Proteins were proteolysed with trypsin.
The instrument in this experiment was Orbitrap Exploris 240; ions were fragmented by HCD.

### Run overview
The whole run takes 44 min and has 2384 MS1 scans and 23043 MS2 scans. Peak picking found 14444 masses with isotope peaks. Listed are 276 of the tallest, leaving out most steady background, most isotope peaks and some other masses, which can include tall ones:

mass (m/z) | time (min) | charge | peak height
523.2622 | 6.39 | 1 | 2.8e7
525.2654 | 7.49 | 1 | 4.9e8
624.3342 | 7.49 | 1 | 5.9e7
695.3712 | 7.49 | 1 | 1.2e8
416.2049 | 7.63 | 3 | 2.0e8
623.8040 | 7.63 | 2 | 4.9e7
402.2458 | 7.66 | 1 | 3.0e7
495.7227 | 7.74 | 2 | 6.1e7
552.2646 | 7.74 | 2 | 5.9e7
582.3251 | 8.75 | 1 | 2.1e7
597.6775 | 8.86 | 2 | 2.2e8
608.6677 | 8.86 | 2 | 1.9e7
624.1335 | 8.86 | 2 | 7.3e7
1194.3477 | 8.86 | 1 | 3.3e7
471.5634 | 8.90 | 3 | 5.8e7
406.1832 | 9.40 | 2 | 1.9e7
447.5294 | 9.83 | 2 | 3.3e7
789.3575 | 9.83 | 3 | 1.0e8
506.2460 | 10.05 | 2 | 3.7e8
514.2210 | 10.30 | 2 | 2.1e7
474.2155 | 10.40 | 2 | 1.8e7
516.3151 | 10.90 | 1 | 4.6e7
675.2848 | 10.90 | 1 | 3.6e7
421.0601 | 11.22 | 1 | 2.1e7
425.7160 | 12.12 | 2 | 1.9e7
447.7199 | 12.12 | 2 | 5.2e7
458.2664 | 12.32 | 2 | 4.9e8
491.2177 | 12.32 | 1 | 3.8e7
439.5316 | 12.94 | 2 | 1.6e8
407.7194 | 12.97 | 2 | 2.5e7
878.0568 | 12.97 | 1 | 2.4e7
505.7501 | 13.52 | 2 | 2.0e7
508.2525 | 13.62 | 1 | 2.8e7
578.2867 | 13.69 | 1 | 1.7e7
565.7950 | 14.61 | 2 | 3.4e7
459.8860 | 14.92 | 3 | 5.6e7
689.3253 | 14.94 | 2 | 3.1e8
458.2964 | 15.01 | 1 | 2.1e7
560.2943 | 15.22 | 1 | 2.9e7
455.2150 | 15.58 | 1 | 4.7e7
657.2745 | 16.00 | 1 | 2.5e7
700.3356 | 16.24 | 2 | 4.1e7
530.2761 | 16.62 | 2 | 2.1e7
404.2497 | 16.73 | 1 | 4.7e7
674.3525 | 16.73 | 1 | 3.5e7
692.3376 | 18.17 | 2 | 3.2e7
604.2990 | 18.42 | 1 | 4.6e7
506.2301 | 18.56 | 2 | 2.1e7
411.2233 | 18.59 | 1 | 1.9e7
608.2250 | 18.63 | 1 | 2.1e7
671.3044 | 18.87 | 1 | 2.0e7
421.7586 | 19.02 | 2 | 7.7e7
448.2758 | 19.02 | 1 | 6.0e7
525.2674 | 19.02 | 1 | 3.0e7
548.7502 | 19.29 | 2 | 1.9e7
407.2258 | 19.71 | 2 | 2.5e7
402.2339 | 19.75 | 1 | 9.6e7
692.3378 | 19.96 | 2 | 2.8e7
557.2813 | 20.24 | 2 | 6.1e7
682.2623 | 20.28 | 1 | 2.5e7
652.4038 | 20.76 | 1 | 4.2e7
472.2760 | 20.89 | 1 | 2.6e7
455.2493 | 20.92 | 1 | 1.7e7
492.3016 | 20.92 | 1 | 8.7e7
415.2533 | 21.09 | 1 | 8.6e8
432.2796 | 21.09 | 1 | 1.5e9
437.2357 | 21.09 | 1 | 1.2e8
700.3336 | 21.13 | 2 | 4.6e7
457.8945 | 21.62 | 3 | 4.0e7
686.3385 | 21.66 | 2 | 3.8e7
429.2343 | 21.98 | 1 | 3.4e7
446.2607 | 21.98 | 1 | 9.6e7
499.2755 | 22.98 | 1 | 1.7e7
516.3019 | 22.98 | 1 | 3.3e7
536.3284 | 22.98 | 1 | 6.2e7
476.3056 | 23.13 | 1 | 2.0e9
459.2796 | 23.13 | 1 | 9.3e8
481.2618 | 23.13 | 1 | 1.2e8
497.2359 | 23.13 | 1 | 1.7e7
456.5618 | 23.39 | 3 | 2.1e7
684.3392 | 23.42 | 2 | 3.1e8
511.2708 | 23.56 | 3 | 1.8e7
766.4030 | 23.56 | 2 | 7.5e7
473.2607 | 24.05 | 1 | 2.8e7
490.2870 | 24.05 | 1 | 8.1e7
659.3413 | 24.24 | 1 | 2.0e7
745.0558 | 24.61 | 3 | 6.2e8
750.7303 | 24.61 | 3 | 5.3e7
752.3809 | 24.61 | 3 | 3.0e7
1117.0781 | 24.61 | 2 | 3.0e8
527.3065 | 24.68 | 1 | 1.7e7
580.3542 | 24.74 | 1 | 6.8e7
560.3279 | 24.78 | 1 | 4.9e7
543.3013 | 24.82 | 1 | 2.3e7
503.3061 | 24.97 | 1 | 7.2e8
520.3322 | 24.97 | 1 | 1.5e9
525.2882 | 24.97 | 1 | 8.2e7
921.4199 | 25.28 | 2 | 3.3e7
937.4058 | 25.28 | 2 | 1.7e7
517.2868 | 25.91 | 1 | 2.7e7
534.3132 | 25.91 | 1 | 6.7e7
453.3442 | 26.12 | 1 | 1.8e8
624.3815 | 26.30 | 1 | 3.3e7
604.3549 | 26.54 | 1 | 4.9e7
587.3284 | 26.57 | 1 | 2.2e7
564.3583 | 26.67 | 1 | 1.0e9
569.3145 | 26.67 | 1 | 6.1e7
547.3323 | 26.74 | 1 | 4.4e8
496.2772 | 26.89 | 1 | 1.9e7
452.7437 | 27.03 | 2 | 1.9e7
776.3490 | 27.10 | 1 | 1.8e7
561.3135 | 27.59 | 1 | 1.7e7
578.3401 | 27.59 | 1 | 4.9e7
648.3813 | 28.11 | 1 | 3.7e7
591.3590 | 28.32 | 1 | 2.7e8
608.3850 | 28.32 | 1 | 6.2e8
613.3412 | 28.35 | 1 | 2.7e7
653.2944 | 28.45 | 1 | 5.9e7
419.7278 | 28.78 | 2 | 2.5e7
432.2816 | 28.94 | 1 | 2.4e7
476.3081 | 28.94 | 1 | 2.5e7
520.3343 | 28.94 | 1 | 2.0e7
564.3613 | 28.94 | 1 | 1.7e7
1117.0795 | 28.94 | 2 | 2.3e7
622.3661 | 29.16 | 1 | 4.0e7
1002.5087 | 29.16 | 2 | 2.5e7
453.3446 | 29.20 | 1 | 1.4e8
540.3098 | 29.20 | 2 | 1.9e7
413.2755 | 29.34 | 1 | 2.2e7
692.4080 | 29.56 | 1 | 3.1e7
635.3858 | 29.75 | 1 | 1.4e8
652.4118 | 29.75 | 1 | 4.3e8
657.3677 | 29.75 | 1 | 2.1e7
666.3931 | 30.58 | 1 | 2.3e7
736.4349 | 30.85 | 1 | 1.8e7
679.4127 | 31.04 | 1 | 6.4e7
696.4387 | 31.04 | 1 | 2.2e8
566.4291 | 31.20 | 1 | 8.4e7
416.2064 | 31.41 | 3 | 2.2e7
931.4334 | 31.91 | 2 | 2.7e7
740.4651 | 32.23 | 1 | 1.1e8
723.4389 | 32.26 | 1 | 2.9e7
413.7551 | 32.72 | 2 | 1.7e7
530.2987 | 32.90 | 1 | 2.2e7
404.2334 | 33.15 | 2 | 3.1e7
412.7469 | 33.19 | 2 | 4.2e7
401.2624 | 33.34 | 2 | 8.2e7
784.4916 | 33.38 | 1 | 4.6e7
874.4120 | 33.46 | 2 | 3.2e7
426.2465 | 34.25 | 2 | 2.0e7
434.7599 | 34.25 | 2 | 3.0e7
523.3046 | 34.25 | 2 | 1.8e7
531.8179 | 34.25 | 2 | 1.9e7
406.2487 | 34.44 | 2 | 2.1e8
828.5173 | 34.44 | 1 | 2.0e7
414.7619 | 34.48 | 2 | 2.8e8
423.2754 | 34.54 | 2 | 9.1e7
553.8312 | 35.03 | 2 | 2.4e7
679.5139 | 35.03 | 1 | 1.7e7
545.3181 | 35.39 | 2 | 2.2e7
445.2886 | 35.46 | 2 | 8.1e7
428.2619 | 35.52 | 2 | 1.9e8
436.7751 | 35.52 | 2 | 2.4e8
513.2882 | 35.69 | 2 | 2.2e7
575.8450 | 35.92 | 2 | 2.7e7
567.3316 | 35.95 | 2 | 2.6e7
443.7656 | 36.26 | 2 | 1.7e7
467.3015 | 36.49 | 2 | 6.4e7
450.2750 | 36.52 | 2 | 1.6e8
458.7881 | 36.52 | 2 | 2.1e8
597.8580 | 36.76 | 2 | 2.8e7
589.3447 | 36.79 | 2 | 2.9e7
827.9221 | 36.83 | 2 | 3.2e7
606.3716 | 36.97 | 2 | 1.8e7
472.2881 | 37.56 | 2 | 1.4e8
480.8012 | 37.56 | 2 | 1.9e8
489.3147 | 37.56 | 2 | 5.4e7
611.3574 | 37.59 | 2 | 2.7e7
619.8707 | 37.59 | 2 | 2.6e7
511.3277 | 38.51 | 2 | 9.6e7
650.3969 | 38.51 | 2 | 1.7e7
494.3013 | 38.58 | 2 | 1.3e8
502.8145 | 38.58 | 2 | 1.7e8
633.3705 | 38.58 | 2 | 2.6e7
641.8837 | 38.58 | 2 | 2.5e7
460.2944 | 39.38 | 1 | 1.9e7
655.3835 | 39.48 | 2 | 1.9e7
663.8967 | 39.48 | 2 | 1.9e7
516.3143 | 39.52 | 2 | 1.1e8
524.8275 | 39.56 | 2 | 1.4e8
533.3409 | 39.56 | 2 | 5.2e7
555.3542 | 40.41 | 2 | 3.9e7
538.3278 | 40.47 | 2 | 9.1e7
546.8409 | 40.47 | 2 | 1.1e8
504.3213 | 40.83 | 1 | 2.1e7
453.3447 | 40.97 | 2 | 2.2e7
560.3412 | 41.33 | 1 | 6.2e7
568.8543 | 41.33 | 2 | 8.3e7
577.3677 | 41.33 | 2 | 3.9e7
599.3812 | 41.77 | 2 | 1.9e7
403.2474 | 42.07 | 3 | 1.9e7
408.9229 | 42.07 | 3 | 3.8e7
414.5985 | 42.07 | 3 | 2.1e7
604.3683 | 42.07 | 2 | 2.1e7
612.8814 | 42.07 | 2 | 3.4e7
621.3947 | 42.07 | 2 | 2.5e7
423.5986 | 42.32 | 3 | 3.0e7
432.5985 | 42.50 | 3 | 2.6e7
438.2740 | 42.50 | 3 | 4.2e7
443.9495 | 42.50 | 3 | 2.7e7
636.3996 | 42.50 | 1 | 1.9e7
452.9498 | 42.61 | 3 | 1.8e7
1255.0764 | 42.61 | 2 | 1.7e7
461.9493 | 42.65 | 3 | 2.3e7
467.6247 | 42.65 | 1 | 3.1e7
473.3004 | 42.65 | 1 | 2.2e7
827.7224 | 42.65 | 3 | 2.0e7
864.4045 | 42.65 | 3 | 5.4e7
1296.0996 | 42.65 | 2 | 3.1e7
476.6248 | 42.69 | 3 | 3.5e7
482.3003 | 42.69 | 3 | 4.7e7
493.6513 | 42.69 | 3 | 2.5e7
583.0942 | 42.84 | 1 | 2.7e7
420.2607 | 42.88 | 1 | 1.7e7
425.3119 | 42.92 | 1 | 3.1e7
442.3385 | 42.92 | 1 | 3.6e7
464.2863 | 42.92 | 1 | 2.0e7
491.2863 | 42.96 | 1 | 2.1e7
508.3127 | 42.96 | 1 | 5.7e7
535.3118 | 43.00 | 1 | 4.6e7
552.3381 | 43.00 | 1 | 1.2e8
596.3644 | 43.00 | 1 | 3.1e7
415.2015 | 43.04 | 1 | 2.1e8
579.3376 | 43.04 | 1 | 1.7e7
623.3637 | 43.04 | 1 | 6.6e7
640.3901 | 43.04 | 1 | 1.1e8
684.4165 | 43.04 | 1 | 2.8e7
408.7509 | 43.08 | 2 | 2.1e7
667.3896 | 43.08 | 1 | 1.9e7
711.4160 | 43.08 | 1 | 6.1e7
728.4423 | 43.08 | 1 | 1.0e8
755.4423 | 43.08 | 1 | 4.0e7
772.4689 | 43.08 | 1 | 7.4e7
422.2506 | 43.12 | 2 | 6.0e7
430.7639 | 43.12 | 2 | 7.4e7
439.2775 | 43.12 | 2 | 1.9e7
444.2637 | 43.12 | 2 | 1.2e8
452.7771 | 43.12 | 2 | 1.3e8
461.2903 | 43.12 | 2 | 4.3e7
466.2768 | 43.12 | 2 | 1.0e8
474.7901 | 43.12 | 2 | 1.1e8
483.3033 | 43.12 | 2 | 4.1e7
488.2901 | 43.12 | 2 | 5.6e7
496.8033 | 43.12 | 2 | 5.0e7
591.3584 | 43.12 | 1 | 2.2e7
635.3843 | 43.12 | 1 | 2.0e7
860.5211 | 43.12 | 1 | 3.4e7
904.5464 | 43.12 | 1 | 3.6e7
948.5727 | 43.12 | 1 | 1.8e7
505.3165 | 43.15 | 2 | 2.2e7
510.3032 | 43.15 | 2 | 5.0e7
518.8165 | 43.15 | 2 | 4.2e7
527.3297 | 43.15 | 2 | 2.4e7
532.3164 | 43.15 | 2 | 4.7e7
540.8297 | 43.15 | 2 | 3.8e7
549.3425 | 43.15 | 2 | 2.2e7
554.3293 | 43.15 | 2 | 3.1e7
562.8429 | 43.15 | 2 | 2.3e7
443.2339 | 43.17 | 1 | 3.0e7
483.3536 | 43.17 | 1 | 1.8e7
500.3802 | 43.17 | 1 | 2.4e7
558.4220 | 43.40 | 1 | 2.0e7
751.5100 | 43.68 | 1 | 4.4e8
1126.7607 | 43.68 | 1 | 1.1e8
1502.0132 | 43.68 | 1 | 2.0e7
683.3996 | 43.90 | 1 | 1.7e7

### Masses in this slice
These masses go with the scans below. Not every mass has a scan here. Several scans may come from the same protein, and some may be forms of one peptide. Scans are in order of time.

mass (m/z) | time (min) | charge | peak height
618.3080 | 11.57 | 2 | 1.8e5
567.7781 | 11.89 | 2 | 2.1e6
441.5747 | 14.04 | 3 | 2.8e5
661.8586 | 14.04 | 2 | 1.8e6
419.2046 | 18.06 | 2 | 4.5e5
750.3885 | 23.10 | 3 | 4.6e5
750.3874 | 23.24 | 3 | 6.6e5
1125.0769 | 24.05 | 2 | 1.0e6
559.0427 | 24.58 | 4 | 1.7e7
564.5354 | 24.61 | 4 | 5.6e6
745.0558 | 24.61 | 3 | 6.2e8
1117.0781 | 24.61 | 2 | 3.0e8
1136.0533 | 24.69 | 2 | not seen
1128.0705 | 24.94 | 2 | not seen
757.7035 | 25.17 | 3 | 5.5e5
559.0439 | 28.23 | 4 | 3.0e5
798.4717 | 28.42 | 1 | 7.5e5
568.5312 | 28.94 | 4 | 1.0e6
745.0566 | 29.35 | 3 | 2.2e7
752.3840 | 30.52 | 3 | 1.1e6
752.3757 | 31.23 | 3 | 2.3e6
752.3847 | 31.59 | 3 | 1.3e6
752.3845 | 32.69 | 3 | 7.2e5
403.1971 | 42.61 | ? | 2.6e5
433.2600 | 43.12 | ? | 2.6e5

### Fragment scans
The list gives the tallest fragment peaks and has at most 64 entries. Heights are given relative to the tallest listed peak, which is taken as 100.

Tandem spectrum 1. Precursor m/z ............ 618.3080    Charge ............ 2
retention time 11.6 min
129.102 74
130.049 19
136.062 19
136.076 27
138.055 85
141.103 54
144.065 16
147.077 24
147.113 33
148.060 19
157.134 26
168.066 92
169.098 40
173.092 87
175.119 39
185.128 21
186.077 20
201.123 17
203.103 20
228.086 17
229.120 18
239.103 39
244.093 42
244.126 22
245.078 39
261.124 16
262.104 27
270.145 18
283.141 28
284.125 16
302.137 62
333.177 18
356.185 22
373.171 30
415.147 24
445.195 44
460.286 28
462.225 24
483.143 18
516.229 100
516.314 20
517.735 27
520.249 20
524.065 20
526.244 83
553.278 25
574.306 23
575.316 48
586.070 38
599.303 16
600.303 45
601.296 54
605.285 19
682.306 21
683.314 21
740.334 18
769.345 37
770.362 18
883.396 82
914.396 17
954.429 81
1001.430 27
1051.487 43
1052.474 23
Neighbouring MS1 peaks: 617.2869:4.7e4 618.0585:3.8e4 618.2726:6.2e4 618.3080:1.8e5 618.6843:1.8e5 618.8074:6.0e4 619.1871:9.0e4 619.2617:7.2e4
Identified fragments: 175.119 [y1 +R] | 553.278 [y4 +YSQ] | 682.306 [y5 +E] | 769.345 [y6 +S] | 883.396 [y7 +N] | 954.429 [y8 +A] | 1051.487 [y9 +P] | 526.244 [y9^2] | 185.128 [b2 +IA] | 517.735 [y9-NH3^2] | 157.134 [a2] | 283.141 [internal PAN] | 136.076 [immonium Y]
Plausible peptides:
* IAPANSEYSQR (prob. 99%)

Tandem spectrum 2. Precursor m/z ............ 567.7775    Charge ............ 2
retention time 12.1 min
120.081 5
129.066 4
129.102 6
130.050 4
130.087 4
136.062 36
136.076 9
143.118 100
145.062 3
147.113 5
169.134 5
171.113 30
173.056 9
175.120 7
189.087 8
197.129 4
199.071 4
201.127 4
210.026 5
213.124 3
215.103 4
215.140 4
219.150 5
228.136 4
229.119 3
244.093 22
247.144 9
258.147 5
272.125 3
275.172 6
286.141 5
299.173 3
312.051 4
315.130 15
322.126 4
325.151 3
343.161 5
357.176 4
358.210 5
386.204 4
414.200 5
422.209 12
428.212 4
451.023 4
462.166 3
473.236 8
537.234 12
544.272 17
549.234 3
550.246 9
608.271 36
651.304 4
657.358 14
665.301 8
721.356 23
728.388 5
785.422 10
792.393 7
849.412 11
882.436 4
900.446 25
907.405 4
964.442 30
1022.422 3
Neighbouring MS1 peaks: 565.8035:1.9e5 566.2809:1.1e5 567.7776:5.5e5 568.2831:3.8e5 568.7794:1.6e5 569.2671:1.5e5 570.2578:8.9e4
Identified fragments: 147.113 [y1 +K] | 275.172 [y2 +Q] | 422.209 [y3 +M(ox)] | 537.234 [y4 +D] | 608.271 [y5 +A] | 721.356 [y6 +I] | 792.393 [y7 +A] | 849.412 [y8 +G] | 964.442 [y9 +D] | 171.113 [b2 +AV] | 286.141 [b3 +D] | 343.161 [b4 +G] | 414.200 [b5 +A] | 129.102 [y1-H2O] | 130.087 [y1-NH3] | 358.210 [y3-CH4SO] | 473.236 [y4-CH4SO] | 544.272 [y5-CH4SO] | 657.358 [y6-CH4SO] | 900.446 [y9-CH4SO] | 325.151 [b4-H2O] | 143.118 [a2] | 258.147 [a3] | 386.204 [a5] | 129.066 [internal GA] | 145.062 [internal DG-CO] | 173.056 [internal DG] | 215.103 [internal VD] | 244.093 [internal DGA] | 272.125 [internal VDG] | 357.176 [internal DGAI] | 462.166 [internal ADM(ox)Q]
Plausible peptides:
* AVDGAIADM(ox)QK (prob. 99%)

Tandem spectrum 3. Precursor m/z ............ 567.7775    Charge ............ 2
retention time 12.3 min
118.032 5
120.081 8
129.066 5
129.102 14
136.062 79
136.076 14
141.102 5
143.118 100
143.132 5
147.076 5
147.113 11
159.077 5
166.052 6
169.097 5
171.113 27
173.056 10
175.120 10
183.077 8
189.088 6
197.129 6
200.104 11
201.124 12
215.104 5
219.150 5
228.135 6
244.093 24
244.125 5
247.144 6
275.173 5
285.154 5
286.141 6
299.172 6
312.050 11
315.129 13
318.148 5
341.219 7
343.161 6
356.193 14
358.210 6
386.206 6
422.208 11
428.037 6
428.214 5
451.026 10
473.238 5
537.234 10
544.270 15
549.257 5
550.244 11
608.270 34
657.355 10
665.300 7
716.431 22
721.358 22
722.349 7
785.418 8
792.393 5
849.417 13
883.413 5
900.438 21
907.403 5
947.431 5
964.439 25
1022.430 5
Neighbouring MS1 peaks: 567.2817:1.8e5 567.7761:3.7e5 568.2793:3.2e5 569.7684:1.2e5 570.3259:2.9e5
Same precursor as scan 2 and at about the same time. The peaks in common include that scan's y2, y3, y4, y5, y6, y7, y8 and y9.
Identified fragments: 147.113 [y1 +K] | 275.173 [y2 +Q] | 422.208 [y3 +M(ox)] | 537.234 [y4 +D] | 608.270 [y5 +A] | 721.358 [y6 +I] | 792.393 [y7 +A] | 849.417 [y8 +G] | 964.439 [y9 +D] | 171.113 [b2 +AV] | 286.141 [b3 +D] | 343.161 [b4 +G] | 129.102 [y1-H2O] | 358.210 [y3-CH4SO] | 473.238 [y4-CH4SO] | 544.270 [y5-CH4SO] | 657.355 [y6-CH4SO] | 785.418 [y8-CH4SO] | 900.438 [y9-CH4SO] | 143.118 [a2] | 244.093 [internal DGA]
Plausible peptides:
* AVDGAIADM(ox)QK (prob. 99%)

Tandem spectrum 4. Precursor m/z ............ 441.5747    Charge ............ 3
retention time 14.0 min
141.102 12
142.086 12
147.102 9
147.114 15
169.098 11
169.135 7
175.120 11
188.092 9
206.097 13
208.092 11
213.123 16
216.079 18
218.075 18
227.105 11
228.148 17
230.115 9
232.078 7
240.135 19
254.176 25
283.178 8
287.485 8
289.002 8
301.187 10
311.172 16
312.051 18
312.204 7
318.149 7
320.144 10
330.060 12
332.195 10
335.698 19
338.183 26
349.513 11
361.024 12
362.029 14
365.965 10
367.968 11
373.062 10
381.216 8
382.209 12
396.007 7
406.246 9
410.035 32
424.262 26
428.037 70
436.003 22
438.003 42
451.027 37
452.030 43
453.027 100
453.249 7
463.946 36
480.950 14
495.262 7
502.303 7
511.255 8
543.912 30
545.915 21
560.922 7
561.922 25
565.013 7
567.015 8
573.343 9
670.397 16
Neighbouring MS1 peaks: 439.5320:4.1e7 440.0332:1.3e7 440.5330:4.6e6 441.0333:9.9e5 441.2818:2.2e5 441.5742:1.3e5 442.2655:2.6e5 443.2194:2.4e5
Identified fragments: 147.114 [y1 +K] | 502.303 [y6] | 573.343 [y7 +A] | 670.397 [y8 +P] | 335.698 [y8^2] | 511.255 [b6]
Plausible peptides:
* EAAPAAAAPAAAAAAK (prob. 90%)

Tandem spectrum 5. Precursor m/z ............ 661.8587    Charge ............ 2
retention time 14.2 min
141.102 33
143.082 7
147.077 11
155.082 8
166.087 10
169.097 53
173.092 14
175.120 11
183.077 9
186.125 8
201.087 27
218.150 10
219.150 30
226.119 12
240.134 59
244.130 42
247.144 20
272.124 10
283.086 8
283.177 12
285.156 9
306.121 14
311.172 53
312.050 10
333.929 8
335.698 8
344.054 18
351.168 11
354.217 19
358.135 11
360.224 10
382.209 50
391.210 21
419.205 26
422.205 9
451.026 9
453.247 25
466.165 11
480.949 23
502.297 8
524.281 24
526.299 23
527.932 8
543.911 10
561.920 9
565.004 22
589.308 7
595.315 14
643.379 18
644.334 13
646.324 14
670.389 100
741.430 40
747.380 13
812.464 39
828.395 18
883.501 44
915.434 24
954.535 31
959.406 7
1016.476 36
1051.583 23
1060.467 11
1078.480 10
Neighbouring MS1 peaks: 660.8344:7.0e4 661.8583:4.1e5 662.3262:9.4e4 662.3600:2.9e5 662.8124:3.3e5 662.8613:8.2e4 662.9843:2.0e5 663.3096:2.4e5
The same neutral mass as scan 4, in a different charge state and at about the same time. Shared peaks include that scan's y6, y8 and y8^2.
Identified fragments: 218.150 [y2 +AK] | 360.224 [y4 +AA] | 502.297 [y6 +AA] | 670.389 [y8 +PA] | 335.698 [y8^2] | 741.430 [y9 +A] | 812.464 [y10 +A] | 883.501 [y11 +A] | 954.535 [y12 +A] | 1051.583 [y13 +P] | 526.299 [y13^2] | 201.087 [b2 +EA] | 272.124 [b3 +A] | 183.077 [b2-H2O] | 351.168 [b4-H2O] | 422.205 [b5-H2O] | 173.092 [a2] | 244.130 [a3] | 240.134 [internal AAP] | 285.156 [internal AAAA] | 311.172 [internal AAPA] | 382.209 [internal PAAAA] | 453.247 [internal PAAAAA]
Plausible peptides:
* EAAPAAAAPAAAAAAK (prob. 99%)

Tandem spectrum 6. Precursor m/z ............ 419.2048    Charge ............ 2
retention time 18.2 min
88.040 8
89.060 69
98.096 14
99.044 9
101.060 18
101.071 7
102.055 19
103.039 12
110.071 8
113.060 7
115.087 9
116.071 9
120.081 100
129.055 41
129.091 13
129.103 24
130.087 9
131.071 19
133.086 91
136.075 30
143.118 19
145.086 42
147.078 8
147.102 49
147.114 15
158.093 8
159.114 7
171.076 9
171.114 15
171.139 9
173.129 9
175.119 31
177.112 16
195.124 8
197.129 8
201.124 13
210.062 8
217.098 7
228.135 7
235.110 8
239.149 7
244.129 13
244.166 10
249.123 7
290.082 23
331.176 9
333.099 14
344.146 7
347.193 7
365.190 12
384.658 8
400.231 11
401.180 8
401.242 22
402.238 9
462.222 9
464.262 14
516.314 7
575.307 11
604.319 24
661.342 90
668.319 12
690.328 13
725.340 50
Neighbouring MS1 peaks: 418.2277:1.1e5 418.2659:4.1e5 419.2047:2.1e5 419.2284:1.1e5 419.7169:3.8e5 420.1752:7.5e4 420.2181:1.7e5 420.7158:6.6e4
Identified fragments: 147.114 [y1 +K] | 347.193 [y3 +AE] | 462.222 [y4 +D] | 575.307 [y5 +I] | 690.328 [y6 +D] | 129.103 [y1-H2O] | 130.087 [y1-NH3] | 235.110 [a2] | 88.040 [immonium D] | 102.055 [immonium E] | 120.081 [immonium F]
Plausible peptides:
* FDIDAEK (prob. 90%)

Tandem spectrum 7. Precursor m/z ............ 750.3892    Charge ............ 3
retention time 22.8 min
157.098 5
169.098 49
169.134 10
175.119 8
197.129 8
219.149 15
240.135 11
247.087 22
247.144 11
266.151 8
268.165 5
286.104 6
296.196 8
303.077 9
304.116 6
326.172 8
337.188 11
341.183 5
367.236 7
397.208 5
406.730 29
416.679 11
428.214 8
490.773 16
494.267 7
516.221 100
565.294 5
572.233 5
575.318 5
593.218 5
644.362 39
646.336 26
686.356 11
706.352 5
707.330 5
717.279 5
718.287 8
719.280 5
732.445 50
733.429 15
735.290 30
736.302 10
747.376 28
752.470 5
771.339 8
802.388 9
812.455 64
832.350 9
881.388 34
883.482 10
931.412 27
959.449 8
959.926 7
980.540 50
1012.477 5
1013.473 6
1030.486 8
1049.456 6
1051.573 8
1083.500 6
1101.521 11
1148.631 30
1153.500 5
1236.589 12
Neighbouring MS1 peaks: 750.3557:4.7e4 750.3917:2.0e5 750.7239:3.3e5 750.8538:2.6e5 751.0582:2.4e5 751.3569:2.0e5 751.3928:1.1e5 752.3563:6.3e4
Identified fragments: no ion series assigned
Plausible peptides: unknown

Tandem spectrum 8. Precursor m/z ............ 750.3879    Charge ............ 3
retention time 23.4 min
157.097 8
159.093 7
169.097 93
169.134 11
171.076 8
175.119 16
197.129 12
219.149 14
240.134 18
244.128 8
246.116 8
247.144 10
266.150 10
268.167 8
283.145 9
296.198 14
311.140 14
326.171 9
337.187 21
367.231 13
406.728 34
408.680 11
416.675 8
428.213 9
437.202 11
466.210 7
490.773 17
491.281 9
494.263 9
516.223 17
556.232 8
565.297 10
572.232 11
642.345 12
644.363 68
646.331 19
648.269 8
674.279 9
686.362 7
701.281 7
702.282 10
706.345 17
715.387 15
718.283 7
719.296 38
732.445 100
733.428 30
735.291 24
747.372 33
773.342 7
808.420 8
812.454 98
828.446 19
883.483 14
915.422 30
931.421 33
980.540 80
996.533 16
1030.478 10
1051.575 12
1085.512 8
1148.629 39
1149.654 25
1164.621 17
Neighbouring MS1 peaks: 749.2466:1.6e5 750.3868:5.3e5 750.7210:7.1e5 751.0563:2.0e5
Identified fragments: 644.363 [y6] | 715.387 [y7 +A] | 812.454 [y8 +P] | 406.728 [y8^2] | 883.483 [y9 +A] | 980.540 [y10 +P] | 490.773 [y10^2] | 1051.575 [y11 +A] | 1148.629 [y12 +P] | 648.269 [b6] | 719.296 [b7 +A] | 931.421 [b9 +P(ox)V] | 1030.478 [b10 +V] | 828.446 [y18-NH3^2] | 701.281 [b7-H2O] | 702.282 [b7-NH3] | 240.134 [internal APA] | 266.150 [internal PAP] | 268.167 [internal VAP] | 326.171 [internal PEV] | 337.187 [internal APAP] | 367.231 [internal VVAP] | 494.263 [internal PAPEV] | 565.297 [internal PAPEVA]
Plausible peptides:
* FGQEDAAP(ox)VVAPAPAPAPEVATK (prob. 70%)
* anything else (prob. 30%)

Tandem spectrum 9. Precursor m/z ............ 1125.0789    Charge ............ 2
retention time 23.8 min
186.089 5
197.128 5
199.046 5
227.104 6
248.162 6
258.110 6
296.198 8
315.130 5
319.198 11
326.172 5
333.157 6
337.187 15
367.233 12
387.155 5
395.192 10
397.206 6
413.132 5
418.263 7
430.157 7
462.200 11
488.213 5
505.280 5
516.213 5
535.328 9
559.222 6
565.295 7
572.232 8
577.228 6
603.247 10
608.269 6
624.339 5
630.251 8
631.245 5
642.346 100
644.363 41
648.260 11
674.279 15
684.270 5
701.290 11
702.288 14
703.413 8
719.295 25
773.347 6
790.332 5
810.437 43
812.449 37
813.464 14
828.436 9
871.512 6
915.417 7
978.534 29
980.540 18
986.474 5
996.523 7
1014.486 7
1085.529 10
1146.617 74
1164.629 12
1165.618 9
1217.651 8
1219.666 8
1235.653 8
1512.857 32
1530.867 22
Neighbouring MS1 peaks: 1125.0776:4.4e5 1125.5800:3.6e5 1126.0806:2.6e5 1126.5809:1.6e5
Identified fragments: 248.162 [y2 +TK] | 319.198 [y3 +A] | 418.263 [y4 +V] | 644.363 [y6 +PE] | 812.449 [y8 +PA] | 980.540 [y10 +PA] | 1164.629 [y12 +P(ox)A] | 1235.653 [y13 +A] | 1530.867 [y16 +PVV] | 333.157 [b3 +FGQ] | 462.200 [b4 +E] | 577.228 [b5 +D] | 648.260 [b6 +A] | 719.295 [b7 +A] | 915.417 [b9 +PV] | 1014.486 [b10 +V] | 1085.529 [b11 +A] | 1146.617 [y12-H2O] | 1217.651 [y13-H2O] | 1512.857 [y16-H2O] | 559.222 [b5-H2O] | 630.251 [b6-H2O] | 631.245 [b6-NH3] | 701.290 [b7-H2O] | 186.089 [internal GQ] | 197.128 [internal PV] | 227.104 [internal PE] | 258.110 [internal QE] | 296.198 [internal PVV] | 315.130 [internal GQE] | 326.172 [internal PEV] | 337.187 [internal APAP] | 367.233 [internal APVV] | 387.155 [internal EDAA] | 395.192 [internal PAPE] | 397.206 [internal APEV] | 430.157 [internal GQED] | 565.295 [internal PAPEVA]
Plausible peptides:
* FGQEDAAPVVAP(ox)APAPAPEVATK (prob. 65%)
* FGQEDAAPVVAPAP(ox)APAPEVATK (prob. 5%)
* anything else (prob. 30%)
These differ only in where the modification sits.

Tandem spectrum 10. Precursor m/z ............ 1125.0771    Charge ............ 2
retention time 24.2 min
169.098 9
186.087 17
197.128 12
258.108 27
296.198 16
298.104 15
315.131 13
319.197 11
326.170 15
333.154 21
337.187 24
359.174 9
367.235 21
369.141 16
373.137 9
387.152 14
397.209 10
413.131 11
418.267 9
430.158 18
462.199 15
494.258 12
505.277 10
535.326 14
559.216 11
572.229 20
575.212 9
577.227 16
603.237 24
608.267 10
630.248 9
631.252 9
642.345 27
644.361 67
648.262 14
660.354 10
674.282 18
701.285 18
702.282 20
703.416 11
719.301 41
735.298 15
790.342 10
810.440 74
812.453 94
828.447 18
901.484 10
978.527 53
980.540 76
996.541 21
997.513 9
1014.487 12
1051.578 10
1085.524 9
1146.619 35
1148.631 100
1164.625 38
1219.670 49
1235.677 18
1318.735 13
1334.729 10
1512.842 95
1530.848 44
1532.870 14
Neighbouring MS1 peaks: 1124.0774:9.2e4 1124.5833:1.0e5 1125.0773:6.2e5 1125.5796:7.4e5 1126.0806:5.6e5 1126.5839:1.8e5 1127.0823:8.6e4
Identified fragments: no ion series assigned
Plausible peptides: unassigned

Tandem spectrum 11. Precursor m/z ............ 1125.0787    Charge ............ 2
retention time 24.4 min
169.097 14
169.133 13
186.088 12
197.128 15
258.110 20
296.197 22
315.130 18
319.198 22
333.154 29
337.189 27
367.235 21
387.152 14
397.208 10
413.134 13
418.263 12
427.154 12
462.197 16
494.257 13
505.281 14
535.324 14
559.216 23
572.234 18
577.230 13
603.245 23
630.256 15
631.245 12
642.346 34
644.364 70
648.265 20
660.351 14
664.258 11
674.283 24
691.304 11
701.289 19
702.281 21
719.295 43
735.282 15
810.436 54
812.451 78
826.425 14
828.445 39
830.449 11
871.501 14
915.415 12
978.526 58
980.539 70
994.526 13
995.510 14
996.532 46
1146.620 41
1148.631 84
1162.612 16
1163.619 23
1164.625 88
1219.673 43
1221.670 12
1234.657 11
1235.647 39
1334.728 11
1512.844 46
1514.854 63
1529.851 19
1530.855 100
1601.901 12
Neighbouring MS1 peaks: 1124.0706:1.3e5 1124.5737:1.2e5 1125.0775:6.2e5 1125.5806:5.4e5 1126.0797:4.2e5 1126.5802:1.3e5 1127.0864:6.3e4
Identified fragments: 319.198 [y3 +ATK] | 418.263 [y4 +V] | 644.364 [y6 +PE] | 828.445 [y8 +P(ox)A] | 996.532 [y10 +PA] | 1164.625 [y12 +PA] | 1235.647 [y13 +A] | 1334.728 [y14 +V] | 1530.855 [y16 +PV] | 1601.901 [y17 +A] | 333.154 [b3 +FGQ] | 462.197 [b4 +E] | 577.230 [b5 +D] | 648.265 [b6 +A] | 719.295 [b7 +A] | 915.415 [b9 +PV] | 810.436 [y8-H2O] | 978.526 [y10-H2O] | 1146.620 [y12-H2O] | 1512.844 [y16-H2O] | 559.216 [b5-H2O] | 630.256 [b6-H2O] | 631.245 [b6-NH3] | 701.289 [b7-H2O] | 702.281 [b7-NH3] | 691.304 [a7] | 169.097 [internal AP] | 169.133 [internal PV-CO] | 186.088 [internal GQ] | 197.128 [internal PV] | 258.110 [internal QE] | 296.197 [internal PVV] | 315.130 [internal GQE] | 337.189 [internal APAP] | 367.235 [internal APVV] | 387.152 [internal EDAA] | 397.208 [internal APEV] | 535.324 [internal PVVAPA]
Plausible peptides:
* FGQEDAAPVVAPAPAP(ox)APEVATK (prob. 20%)
* FGQEDAAPVVAP(ox)APAPAPEVATK (prob. 20%)
* FGQEDAAPVVAPAP(ox)APAPEVATK (prob. 15%)
* FGQEDAAPVVAPAPAPAP(ox)EVATK (prob. 15%)
* anything else (prob. 30%)
These differ only in where the modification sits.

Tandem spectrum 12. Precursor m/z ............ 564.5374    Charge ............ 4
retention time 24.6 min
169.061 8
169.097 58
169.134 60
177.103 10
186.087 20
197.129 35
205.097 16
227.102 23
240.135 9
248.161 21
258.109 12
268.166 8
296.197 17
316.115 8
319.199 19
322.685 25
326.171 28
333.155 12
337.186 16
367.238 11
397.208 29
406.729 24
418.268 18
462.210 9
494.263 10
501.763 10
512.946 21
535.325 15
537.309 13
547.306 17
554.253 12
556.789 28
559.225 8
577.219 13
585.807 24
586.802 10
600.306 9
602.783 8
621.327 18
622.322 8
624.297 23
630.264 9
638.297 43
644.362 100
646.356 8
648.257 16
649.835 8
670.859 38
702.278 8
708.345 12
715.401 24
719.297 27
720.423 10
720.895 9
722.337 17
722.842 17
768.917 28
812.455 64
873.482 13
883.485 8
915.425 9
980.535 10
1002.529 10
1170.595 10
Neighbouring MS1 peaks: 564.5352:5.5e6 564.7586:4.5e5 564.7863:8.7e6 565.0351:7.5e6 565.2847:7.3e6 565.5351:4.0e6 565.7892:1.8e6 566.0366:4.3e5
Identified fragments: no ion series assigned
Plausible peptides: no reliable match

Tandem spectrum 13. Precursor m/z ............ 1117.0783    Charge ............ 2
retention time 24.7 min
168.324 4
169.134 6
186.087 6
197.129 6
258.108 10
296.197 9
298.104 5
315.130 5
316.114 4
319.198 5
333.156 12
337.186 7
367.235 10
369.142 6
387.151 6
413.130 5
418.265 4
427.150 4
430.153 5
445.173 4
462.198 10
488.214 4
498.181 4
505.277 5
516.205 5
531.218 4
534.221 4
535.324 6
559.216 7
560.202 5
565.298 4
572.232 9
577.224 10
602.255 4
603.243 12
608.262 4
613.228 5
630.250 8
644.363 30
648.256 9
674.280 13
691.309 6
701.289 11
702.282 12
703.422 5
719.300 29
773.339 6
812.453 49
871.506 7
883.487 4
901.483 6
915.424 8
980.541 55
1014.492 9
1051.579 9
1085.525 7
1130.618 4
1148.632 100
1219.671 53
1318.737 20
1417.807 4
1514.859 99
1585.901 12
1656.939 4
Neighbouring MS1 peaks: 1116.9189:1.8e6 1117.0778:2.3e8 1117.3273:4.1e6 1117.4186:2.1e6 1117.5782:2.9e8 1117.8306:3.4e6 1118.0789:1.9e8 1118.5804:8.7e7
Identified fragments: 319.198 [y3 +ATK] | 418.265 [y4 +V] | 644.363 [y6 +PE] | 812.453 [y8 +PA] | 883.487 [y9 +A] | 980.541 [y10 +P] | 1051.579 [y11 +A] | 1148.632 [y12 +P] | 1219.671 [y13 +A] | 1318.737 [y14 +V] | 1417.807 [y15 +V] | 1514.859 [y16 +P] | 1585.901 [y17 +A] | 1656.939 [y18 +A] | 333.156 [b3 +FGQ] | 462.198 [b4 +E] | 577.224 [b5 +D] | 648.256 [b6 +A] | 719.300 [b7 +A] | 915.424 [b9 +PV] | 1014.492 [b10 +V] | 1085.525 [b11 +A] | 1130.618 [y12-H2O] | 445.173 [b4-NH3] | 559.216 [b5-H2O] | 560.202 [b5-NH3] | 630.250 [b6-H2O] | 701.289 [b7-H2O] | 691.309 [a7] | 169.134 [internal PV-CO] | 186.087 [internal GQ] | 197.129 [internal PV] | 258.108 [internal QE] | 296.197 [internal PVV] | 298.104 [internal EDA-H2O] | 315.130 [internal GQE] | 316.114 [internal EDA] | 337.186 [internal APAP] | 367.235 [internal APVV] | 387.151 [internal EDAA] | 505.277 [internal PAPAPA] | 535.324 [internal PVVAPA] | 565.298 [internal PAPEVA]
Plausible peptides:
* FGQEDAAPVVAPAPAPAPEVATK (prob. 99%)

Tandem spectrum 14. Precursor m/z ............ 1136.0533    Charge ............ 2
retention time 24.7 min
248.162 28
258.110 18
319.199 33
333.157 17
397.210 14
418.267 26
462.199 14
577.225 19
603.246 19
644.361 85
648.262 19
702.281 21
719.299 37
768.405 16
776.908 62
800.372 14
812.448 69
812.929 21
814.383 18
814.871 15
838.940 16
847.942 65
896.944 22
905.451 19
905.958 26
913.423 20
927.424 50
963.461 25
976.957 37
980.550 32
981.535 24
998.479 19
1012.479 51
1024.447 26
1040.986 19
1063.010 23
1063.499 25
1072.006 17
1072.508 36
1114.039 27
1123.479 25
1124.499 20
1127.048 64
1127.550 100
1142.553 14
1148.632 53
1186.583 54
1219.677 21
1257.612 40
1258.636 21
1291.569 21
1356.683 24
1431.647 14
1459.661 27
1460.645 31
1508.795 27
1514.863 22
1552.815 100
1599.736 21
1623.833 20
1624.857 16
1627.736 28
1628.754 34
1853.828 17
Identified fragments: no ion series assigned
Plausible peptides: no confident match

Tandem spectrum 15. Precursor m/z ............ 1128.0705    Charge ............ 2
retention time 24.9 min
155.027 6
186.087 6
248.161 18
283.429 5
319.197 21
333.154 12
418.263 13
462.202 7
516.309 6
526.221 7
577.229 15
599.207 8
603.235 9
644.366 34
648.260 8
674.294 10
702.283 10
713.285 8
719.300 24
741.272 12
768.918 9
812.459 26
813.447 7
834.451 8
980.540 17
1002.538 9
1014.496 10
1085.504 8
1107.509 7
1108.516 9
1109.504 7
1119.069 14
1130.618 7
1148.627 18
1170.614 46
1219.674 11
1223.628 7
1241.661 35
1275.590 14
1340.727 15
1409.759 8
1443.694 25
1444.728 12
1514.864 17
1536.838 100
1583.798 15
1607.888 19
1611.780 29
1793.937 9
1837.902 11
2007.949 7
Identified fragments: no ion series assigned
Plausible peptides: no reliable match

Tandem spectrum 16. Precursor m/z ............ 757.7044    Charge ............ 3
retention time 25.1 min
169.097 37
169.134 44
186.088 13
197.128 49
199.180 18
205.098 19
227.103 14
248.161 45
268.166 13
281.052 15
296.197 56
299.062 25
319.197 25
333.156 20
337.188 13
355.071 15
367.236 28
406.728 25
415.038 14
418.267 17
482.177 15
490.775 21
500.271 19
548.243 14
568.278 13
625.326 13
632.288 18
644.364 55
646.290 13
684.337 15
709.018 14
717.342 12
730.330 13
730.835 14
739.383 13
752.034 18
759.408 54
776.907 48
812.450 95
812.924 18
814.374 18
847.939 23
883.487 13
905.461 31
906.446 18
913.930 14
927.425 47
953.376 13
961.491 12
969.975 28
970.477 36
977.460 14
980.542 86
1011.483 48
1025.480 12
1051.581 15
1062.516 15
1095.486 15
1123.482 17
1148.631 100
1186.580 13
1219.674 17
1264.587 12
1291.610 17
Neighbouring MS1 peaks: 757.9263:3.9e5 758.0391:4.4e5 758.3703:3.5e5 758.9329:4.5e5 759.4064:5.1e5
Identified fragments: no ion series assigned
Plausible peptides: no reliable match

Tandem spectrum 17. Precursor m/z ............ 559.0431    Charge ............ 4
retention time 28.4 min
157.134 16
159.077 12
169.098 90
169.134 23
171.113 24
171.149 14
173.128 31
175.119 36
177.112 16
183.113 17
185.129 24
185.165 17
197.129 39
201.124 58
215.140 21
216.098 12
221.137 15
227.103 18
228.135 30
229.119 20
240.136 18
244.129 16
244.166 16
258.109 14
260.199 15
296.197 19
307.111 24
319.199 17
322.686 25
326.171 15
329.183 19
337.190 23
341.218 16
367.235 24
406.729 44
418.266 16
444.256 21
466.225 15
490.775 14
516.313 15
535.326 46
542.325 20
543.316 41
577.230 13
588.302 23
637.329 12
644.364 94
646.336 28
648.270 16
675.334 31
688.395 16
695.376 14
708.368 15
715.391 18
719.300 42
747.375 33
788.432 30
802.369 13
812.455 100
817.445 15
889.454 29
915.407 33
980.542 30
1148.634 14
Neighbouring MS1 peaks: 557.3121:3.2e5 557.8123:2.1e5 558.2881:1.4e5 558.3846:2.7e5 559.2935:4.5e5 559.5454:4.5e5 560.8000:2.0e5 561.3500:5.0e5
The same neutral mass as scan 13, at another charge, but 4 min later. Shared peaks include scan 13's b6, b7, y3, y4, y6, y8, y10 and y12.
Identified fragments: 319.199 [y3 +ATK] | 418.266 [y4 +V] | 644.364 [y6 +PE] | 322.686 [y6^2] | 715.391 [y7 +A] | 812.455 [y8 +P] | 406.729 [y8^2] | 980.542 [y10 +PA] | 490.775 [y10^2] | 1148.634 [y12 +PA] | 577.230 [b5] | 648.270 [b6 +A] | 719.300 [b7 +A] | 201.124 [y4-NH3^2] | 240.136 [internal AAP] | 258.109 [internal DAA] | 296.197 [internal PVV] | 326.171 [internal PEV] | 337.190 [internal APAP] | 367.235 [internal APVV] | 535.326 [internal PVVAPA]
Plausible peptides:
* FGQEDAAPVVAPAPAPAPEVATK (prob. 99%)

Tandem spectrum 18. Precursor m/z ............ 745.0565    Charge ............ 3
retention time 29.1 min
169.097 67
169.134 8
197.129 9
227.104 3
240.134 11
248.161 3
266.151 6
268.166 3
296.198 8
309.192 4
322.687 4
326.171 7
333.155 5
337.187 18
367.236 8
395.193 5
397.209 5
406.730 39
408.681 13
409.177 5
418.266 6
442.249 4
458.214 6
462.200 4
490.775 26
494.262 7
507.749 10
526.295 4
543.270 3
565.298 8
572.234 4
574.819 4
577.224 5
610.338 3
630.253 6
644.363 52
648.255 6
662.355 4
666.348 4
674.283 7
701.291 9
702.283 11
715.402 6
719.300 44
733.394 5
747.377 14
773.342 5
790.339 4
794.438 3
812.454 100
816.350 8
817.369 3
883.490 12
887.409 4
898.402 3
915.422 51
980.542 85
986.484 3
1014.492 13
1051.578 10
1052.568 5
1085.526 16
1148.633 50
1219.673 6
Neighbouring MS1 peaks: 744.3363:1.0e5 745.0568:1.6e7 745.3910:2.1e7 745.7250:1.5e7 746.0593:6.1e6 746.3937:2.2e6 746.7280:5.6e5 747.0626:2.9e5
Same neutral mass as scan 17, at another charge. The peaks in common include that scan's y6, y6^2, y7, y8, y8^2, y10, y10^2 and y12.
Identified fragments: 248.161 [y2 +TK] | 418.266 [y4 +VA] | 644.363 [y6 +PE] | 322.687 [y6^2] | 715.402 [y7 +A] | 812.454 [y8 +P] | 406.730 [y8^2] | 883.490 [y9 +A] | 442.249 [y9^2] | 980.542 [y10 +P] | 490.775 [y10^2] | 1051.578 [y11 +A] | 526.295 [y11^2] | 1148.633 [y12 +P] | 574.819 [y12^2] | 1219.673 [y13 +A] | 610.338 [y13^2] | 333.155 [b3 +FGQ] | 462.200 [b4 +E] | 577.224 [b5 +D] | 719.300 [b7 +AA] | 816.350 [b8 +P] | 915.422 [b9 +V] | 1014.492 [b10 +V] | 1085.526 [b11 +A] | 794.438 [y8-H2O] | 630.253 [b6-H2O] | 701.291 [b7-H2O] | 898.402 [b9-NH3] | 169.097 [internal AP] | 169.134 [internal PV-CO] | 197.129 [internal PV] | 227.104 [internal PE] | 240.134 [internal AAP] | 266.151 [internal PAP] | 268.166 [internal APV] | 296.198 [internal PVV] | 326.171 [internal PEV] | 337.187 [internal APAP] | 367.236 [internal APVV] | 395.193 [internal PAPE] | 397.209 [internal APEV] | 494.262 [internal PAPEV] | 565.298 [internal PAPEVA]
Plausible peptides:
* FGQEDAAPVVAPAPAPAPEVATK (prob. 99%)

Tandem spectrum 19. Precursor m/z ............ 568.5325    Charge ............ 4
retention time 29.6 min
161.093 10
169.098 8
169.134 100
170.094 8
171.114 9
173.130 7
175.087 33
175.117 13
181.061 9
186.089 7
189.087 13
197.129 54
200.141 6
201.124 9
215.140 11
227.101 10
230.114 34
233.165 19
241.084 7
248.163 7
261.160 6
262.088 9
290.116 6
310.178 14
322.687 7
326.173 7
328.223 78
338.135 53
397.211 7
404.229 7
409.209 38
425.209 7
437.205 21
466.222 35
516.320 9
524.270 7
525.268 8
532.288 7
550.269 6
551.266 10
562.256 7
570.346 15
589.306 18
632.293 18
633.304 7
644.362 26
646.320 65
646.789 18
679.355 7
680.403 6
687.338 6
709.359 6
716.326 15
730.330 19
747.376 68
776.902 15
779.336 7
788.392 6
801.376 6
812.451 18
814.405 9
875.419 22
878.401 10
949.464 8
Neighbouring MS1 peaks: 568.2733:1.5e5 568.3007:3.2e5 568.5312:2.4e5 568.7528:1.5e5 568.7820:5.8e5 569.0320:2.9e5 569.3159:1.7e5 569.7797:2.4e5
Identified fragments: no ion series assigned
Plausible peptides: no peptide assigned

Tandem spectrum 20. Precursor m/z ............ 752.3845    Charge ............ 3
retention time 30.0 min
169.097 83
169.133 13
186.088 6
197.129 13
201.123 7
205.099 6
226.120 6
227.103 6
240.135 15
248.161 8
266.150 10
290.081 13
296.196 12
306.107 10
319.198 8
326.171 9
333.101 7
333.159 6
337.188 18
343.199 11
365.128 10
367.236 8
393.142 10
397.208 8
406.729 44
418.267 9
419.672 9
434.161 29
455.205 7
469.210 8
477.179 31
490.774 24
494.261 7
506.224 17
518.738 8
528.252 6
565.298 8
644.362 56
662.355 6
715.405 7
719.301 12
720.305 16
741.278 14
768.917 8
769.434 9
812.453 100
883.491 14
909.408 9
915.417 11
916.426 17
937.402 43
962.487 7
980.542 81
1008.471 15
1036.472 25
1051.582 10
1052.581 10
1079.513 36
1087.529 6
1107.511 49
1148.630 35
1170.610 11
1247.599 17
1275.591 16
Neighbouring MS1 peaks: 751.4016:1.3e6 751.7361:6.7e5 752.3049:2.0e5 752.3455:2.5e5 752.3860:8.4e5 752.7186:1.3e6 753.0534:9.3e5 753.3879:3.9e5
Compared with scan 18, the neutral mass is about 21.98 Da heavier. Shared peaks include that scan's y7, y8, y8^2, y9, y10, y10^2, y11 and y12. Shifted by that mass: that scan's b7 to 741.278, b9 to 937.402, b10 to 1036.472, b11 to 1107.511.
Identified fragments: 248.161 [y2 +TK] | 319.198 [y3 +A] | 418.267 [y4 +V] | 644.362 [y6 +PE] | 715.405 [y7 +A] | 812.453 [y8 +P] | 406.729 [y8^2] | 883.491 [y9 +A] | 980.542 [y10 +P] | 490.774 [y10^2] | 1051.582 [y11 +A] | 1148.630 [y12 +P] | 205.099 [b2 +FG] | 333.159 [b3 +Q] | 741.278 [b7] | 937.402 [b9 +PV] | 1036.472 [b10 +V] | 1107.511 [b11 +A] | 1275.591 [b13 +PA] | 201.123 [y4-NH3^2] | 909.408 [a9] | 1008.471 [a10] | 1079.513 [a11] | 1247.599 [a13] | 169.097 [internal AP] | 169.133 [internal PV-CO] | 186.088 [internal GQ] | 197.129 [internal PV] | 227.103 [internal PE] | 240.135 [internal AAP] | 266.150 [internal PAP] | 296.196 [internal PVV] | 326.171 [internal PEV] | 337.188 [internal APAP] | 367.236 [internal APVV] | 397.208 [internal APEV] | 494.261 [internal PAPEV] | 565.298 [internal PAPEVA] | 1052.581 [y11 13C]
Plausible peptides:
* FGQEDAAPVVAPAPAPAPEVATK and a sodium ion in place of a proton (+21.982 Da), position not fixed by the fragments (prob. 90%)

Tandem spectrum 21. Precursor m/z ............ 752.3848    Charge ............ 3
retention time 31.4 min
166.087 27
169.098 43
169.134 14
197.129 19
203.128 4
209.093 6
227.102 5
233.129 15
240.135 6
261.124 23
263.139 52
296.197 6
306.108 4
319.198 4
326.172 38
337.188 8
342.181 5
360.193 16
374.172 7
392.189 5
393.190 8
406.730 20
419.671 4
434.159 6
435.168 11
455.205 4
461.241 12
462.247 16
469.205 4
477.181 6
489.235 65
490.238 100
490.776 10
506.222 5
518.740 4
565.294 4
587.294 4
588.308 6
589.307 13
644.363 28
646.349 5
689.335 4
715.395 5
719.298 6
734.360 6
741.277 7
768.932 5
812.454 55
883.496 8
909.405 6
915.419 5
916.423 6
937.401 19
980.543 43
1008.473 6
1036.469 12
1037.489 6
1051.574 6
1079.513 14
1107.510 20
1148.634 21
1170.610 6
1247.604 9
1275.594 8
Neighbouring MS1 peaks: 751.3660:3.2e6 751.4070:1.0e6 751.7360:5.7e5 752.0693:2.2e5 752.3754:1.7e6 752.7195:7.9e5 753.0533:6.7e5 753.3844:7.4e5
The same precursor as scan 20. Recurring here: scan 20's y7, y8, y8^2, y9, y10, y10^2, y11 and y12.
Identified fragments: 319.198 [y3 +ATK] | 644.363 [y6 +PEV] | 715.395 [y7 +A] | 812.454 [y8 +P] | 406.730 [y8^2] | 883.496 [y9 +A] | 980.543 [y10 +P] | 490.776 [y10^2] | 1051.574 [y11 +A] | 1148.634 [y12 +P] | 741.277 [b7] | 937.401 [b9 +PV] | 1036.469 [b10 +V] | 1107.510 [b11 +A] | 1275.594 [b13 +PA] | 909.405 [a9] | 1008.473 [a10] | 1079.513 [a11] | 1247.604 [a13] | 240.135 [internal AAP] | 296.197 [internal PVV] | 326.172 [internal PEV] | 337.188 [internal APAP]
Plausible peptides:
* FGQEDAAPVVAPAPAPAPEVATK plus a sodium ion in place of a proton (+21.982 Da), site not determined (prob. 90%)

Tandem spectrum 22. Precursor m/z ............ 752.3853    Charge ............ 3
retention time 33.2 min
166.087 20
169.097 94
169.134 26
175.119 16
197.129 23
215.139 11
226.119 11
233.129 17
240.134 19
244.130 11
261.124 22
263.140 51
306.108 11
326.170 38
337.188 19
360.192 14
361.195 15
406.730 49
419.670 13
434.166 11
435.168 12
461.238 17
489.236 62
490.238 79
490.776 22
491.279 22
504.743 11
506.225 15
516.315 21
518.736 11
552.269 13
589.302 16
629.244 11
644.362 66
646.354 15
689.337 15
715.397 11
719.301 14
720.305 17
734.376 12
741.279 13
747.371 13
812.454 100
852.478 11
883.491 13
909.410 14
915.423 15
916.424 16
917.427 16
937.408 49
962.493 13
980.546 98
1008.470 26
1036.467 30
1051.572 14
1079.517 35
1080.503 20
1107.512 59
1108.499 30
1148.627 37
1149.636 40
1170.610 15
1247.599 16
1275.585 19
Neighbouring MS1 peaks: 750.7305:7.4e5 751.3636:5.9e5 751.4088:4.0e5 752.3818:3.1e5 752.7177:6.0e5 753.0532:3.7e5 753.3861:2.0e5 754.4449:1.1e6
Identified fragments: 644.362 [y6] | 715.397 [y7 +A] | 812.454 [y8 +P] | 406.730 [y8^2] | 883.491 [y9 +A] | 980.546 [y10 +P] | 490.776 [y10^2] | 1051.572 [y11 +A] | 1148.627 [y12 +P] | 741.279 [b7] | 937.408 [b9 +PV] | 1036.467 [b10 +V] | 1107.512 [b11 +A] | 1275.585 [b13 +PA] | 909.410 [a9] | 1079.517 [a11] | 1247.599 [a13] | 240.134 [internal AAP] | 326.170 [internal PEV] | 337.188 [internal APAP] | 491.279 [y10^2 13C] | 1149.636 [y12 13C]
Plausible peptides:
* FGQEDAAPVVAPAPAPAPEVATK and a sodium ion in place of a proton (+21.982 Da), position not fixed by the fragments (prob. 40%)
* anything else (prob. 60%)

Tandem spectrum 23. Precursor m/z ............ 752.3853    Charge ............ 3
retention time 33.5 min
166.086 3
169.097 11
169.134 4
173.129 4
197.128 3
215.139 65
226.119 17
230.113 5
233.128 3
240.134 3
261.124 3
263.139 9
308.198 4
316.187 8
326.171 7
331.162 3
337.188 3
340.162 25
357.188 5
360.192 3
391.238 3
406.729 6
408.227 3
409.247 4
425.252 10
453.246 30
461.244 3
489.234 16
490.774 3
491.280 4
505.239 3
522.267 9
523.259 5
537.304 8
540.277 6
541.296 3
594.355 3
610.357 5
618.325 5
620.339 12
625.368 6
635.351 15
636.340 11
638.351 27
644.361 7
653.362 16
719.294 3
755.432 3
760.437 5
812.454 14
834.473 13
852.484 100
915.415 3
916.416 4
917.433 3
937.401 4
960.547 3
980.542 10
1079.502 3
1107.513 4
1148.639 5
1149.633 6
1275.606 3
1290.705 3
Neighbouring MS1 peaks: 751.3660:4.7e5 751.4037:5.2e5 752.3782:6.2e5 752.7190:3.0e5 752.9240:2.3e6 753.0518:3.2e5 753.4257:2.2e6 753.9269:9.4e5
Identified fragments: 644.361 [y6] | 812.454 [y8 +PA] | 406.729 [y8^2] | 980.542 [y10 +PA] | 490.774 [y10^2] | 1148.639 [y12 +PA] | 937.401 [b9] | 1107.513 [b11 +VA] | 1275.606 [b13 +PA] | 491.280 [y10^2 13C] | 1149.633 [y12 13C]
Plausible peptides:
* FGQEDAAPVVAPAPAPAPEVATK plus a sodium ion in place of a proton (+21.982 Da), site not determined (prob. 40%)
* anything else (prob. 60%)

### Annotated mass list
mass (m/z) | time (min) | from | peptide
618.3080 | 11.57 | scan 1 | IAPANSEYSQR
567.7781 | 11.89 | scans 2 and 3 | AVDGAIADM(ox)QK
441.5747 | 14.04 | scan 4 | EAAPAAAAPAAAAAAK
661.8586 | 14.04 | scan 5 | EAAPAAAAPAAAAAAK
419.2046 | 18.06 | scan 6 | FDIDAEK
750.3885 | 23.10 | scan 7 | unassigned
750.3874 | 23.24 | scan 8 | FGQEDAAP(ox)VVAPAPAPAPEVATK (uncertain)
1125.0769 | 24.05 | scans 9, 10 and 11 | FGQEDAAPVVAP(ox)APAPAPEVATK (uncertain)
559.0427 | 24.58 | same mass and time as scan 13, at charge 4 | FGQEDAAPVVAPAPAPAPEVATK
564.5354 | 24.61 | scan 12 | unassigned
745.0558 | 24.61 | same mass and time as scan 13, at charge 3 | FGQEDAAPVVAPAPAPAPEVATK
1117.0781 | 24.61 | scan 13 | FGQEDAAPVVAPAPAPAPEVATK
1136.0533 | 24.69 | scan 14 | unassigned
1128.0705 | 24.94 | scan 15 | unassigned
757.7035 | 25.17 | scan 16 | unassigned
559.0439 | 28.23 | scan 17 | FGQEDAAPVVAPAPAPAPEVATK
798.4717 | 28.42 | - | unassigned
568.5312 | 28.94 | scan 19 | unassigned
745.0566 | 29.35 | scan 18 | FGQEDAAPVVAPAPAPAPEVATK
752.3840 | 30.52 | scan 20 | FGQEDAAPVVAPAPAPAPEVATK plus a sodium ion in place of a proton (+21.982 Da), site not determined
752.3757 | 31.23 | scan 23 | FGQEDAAPVVAPAPAPAPEVATK + a sodium ion in place of a proton (+21.982 Da) (site open) (only a guess)
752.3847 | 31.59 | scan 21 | FGQEDAAPVVAPAPAPAPEVATK + a sodium ion in place of a proton (+21.982 Da) (site open)
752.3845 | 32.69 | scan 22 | FGQEDAAPVVAPAPAPAPEVATK plus a sodium ion in place of a proton (+21.982 Da), site not determined (only a guess)
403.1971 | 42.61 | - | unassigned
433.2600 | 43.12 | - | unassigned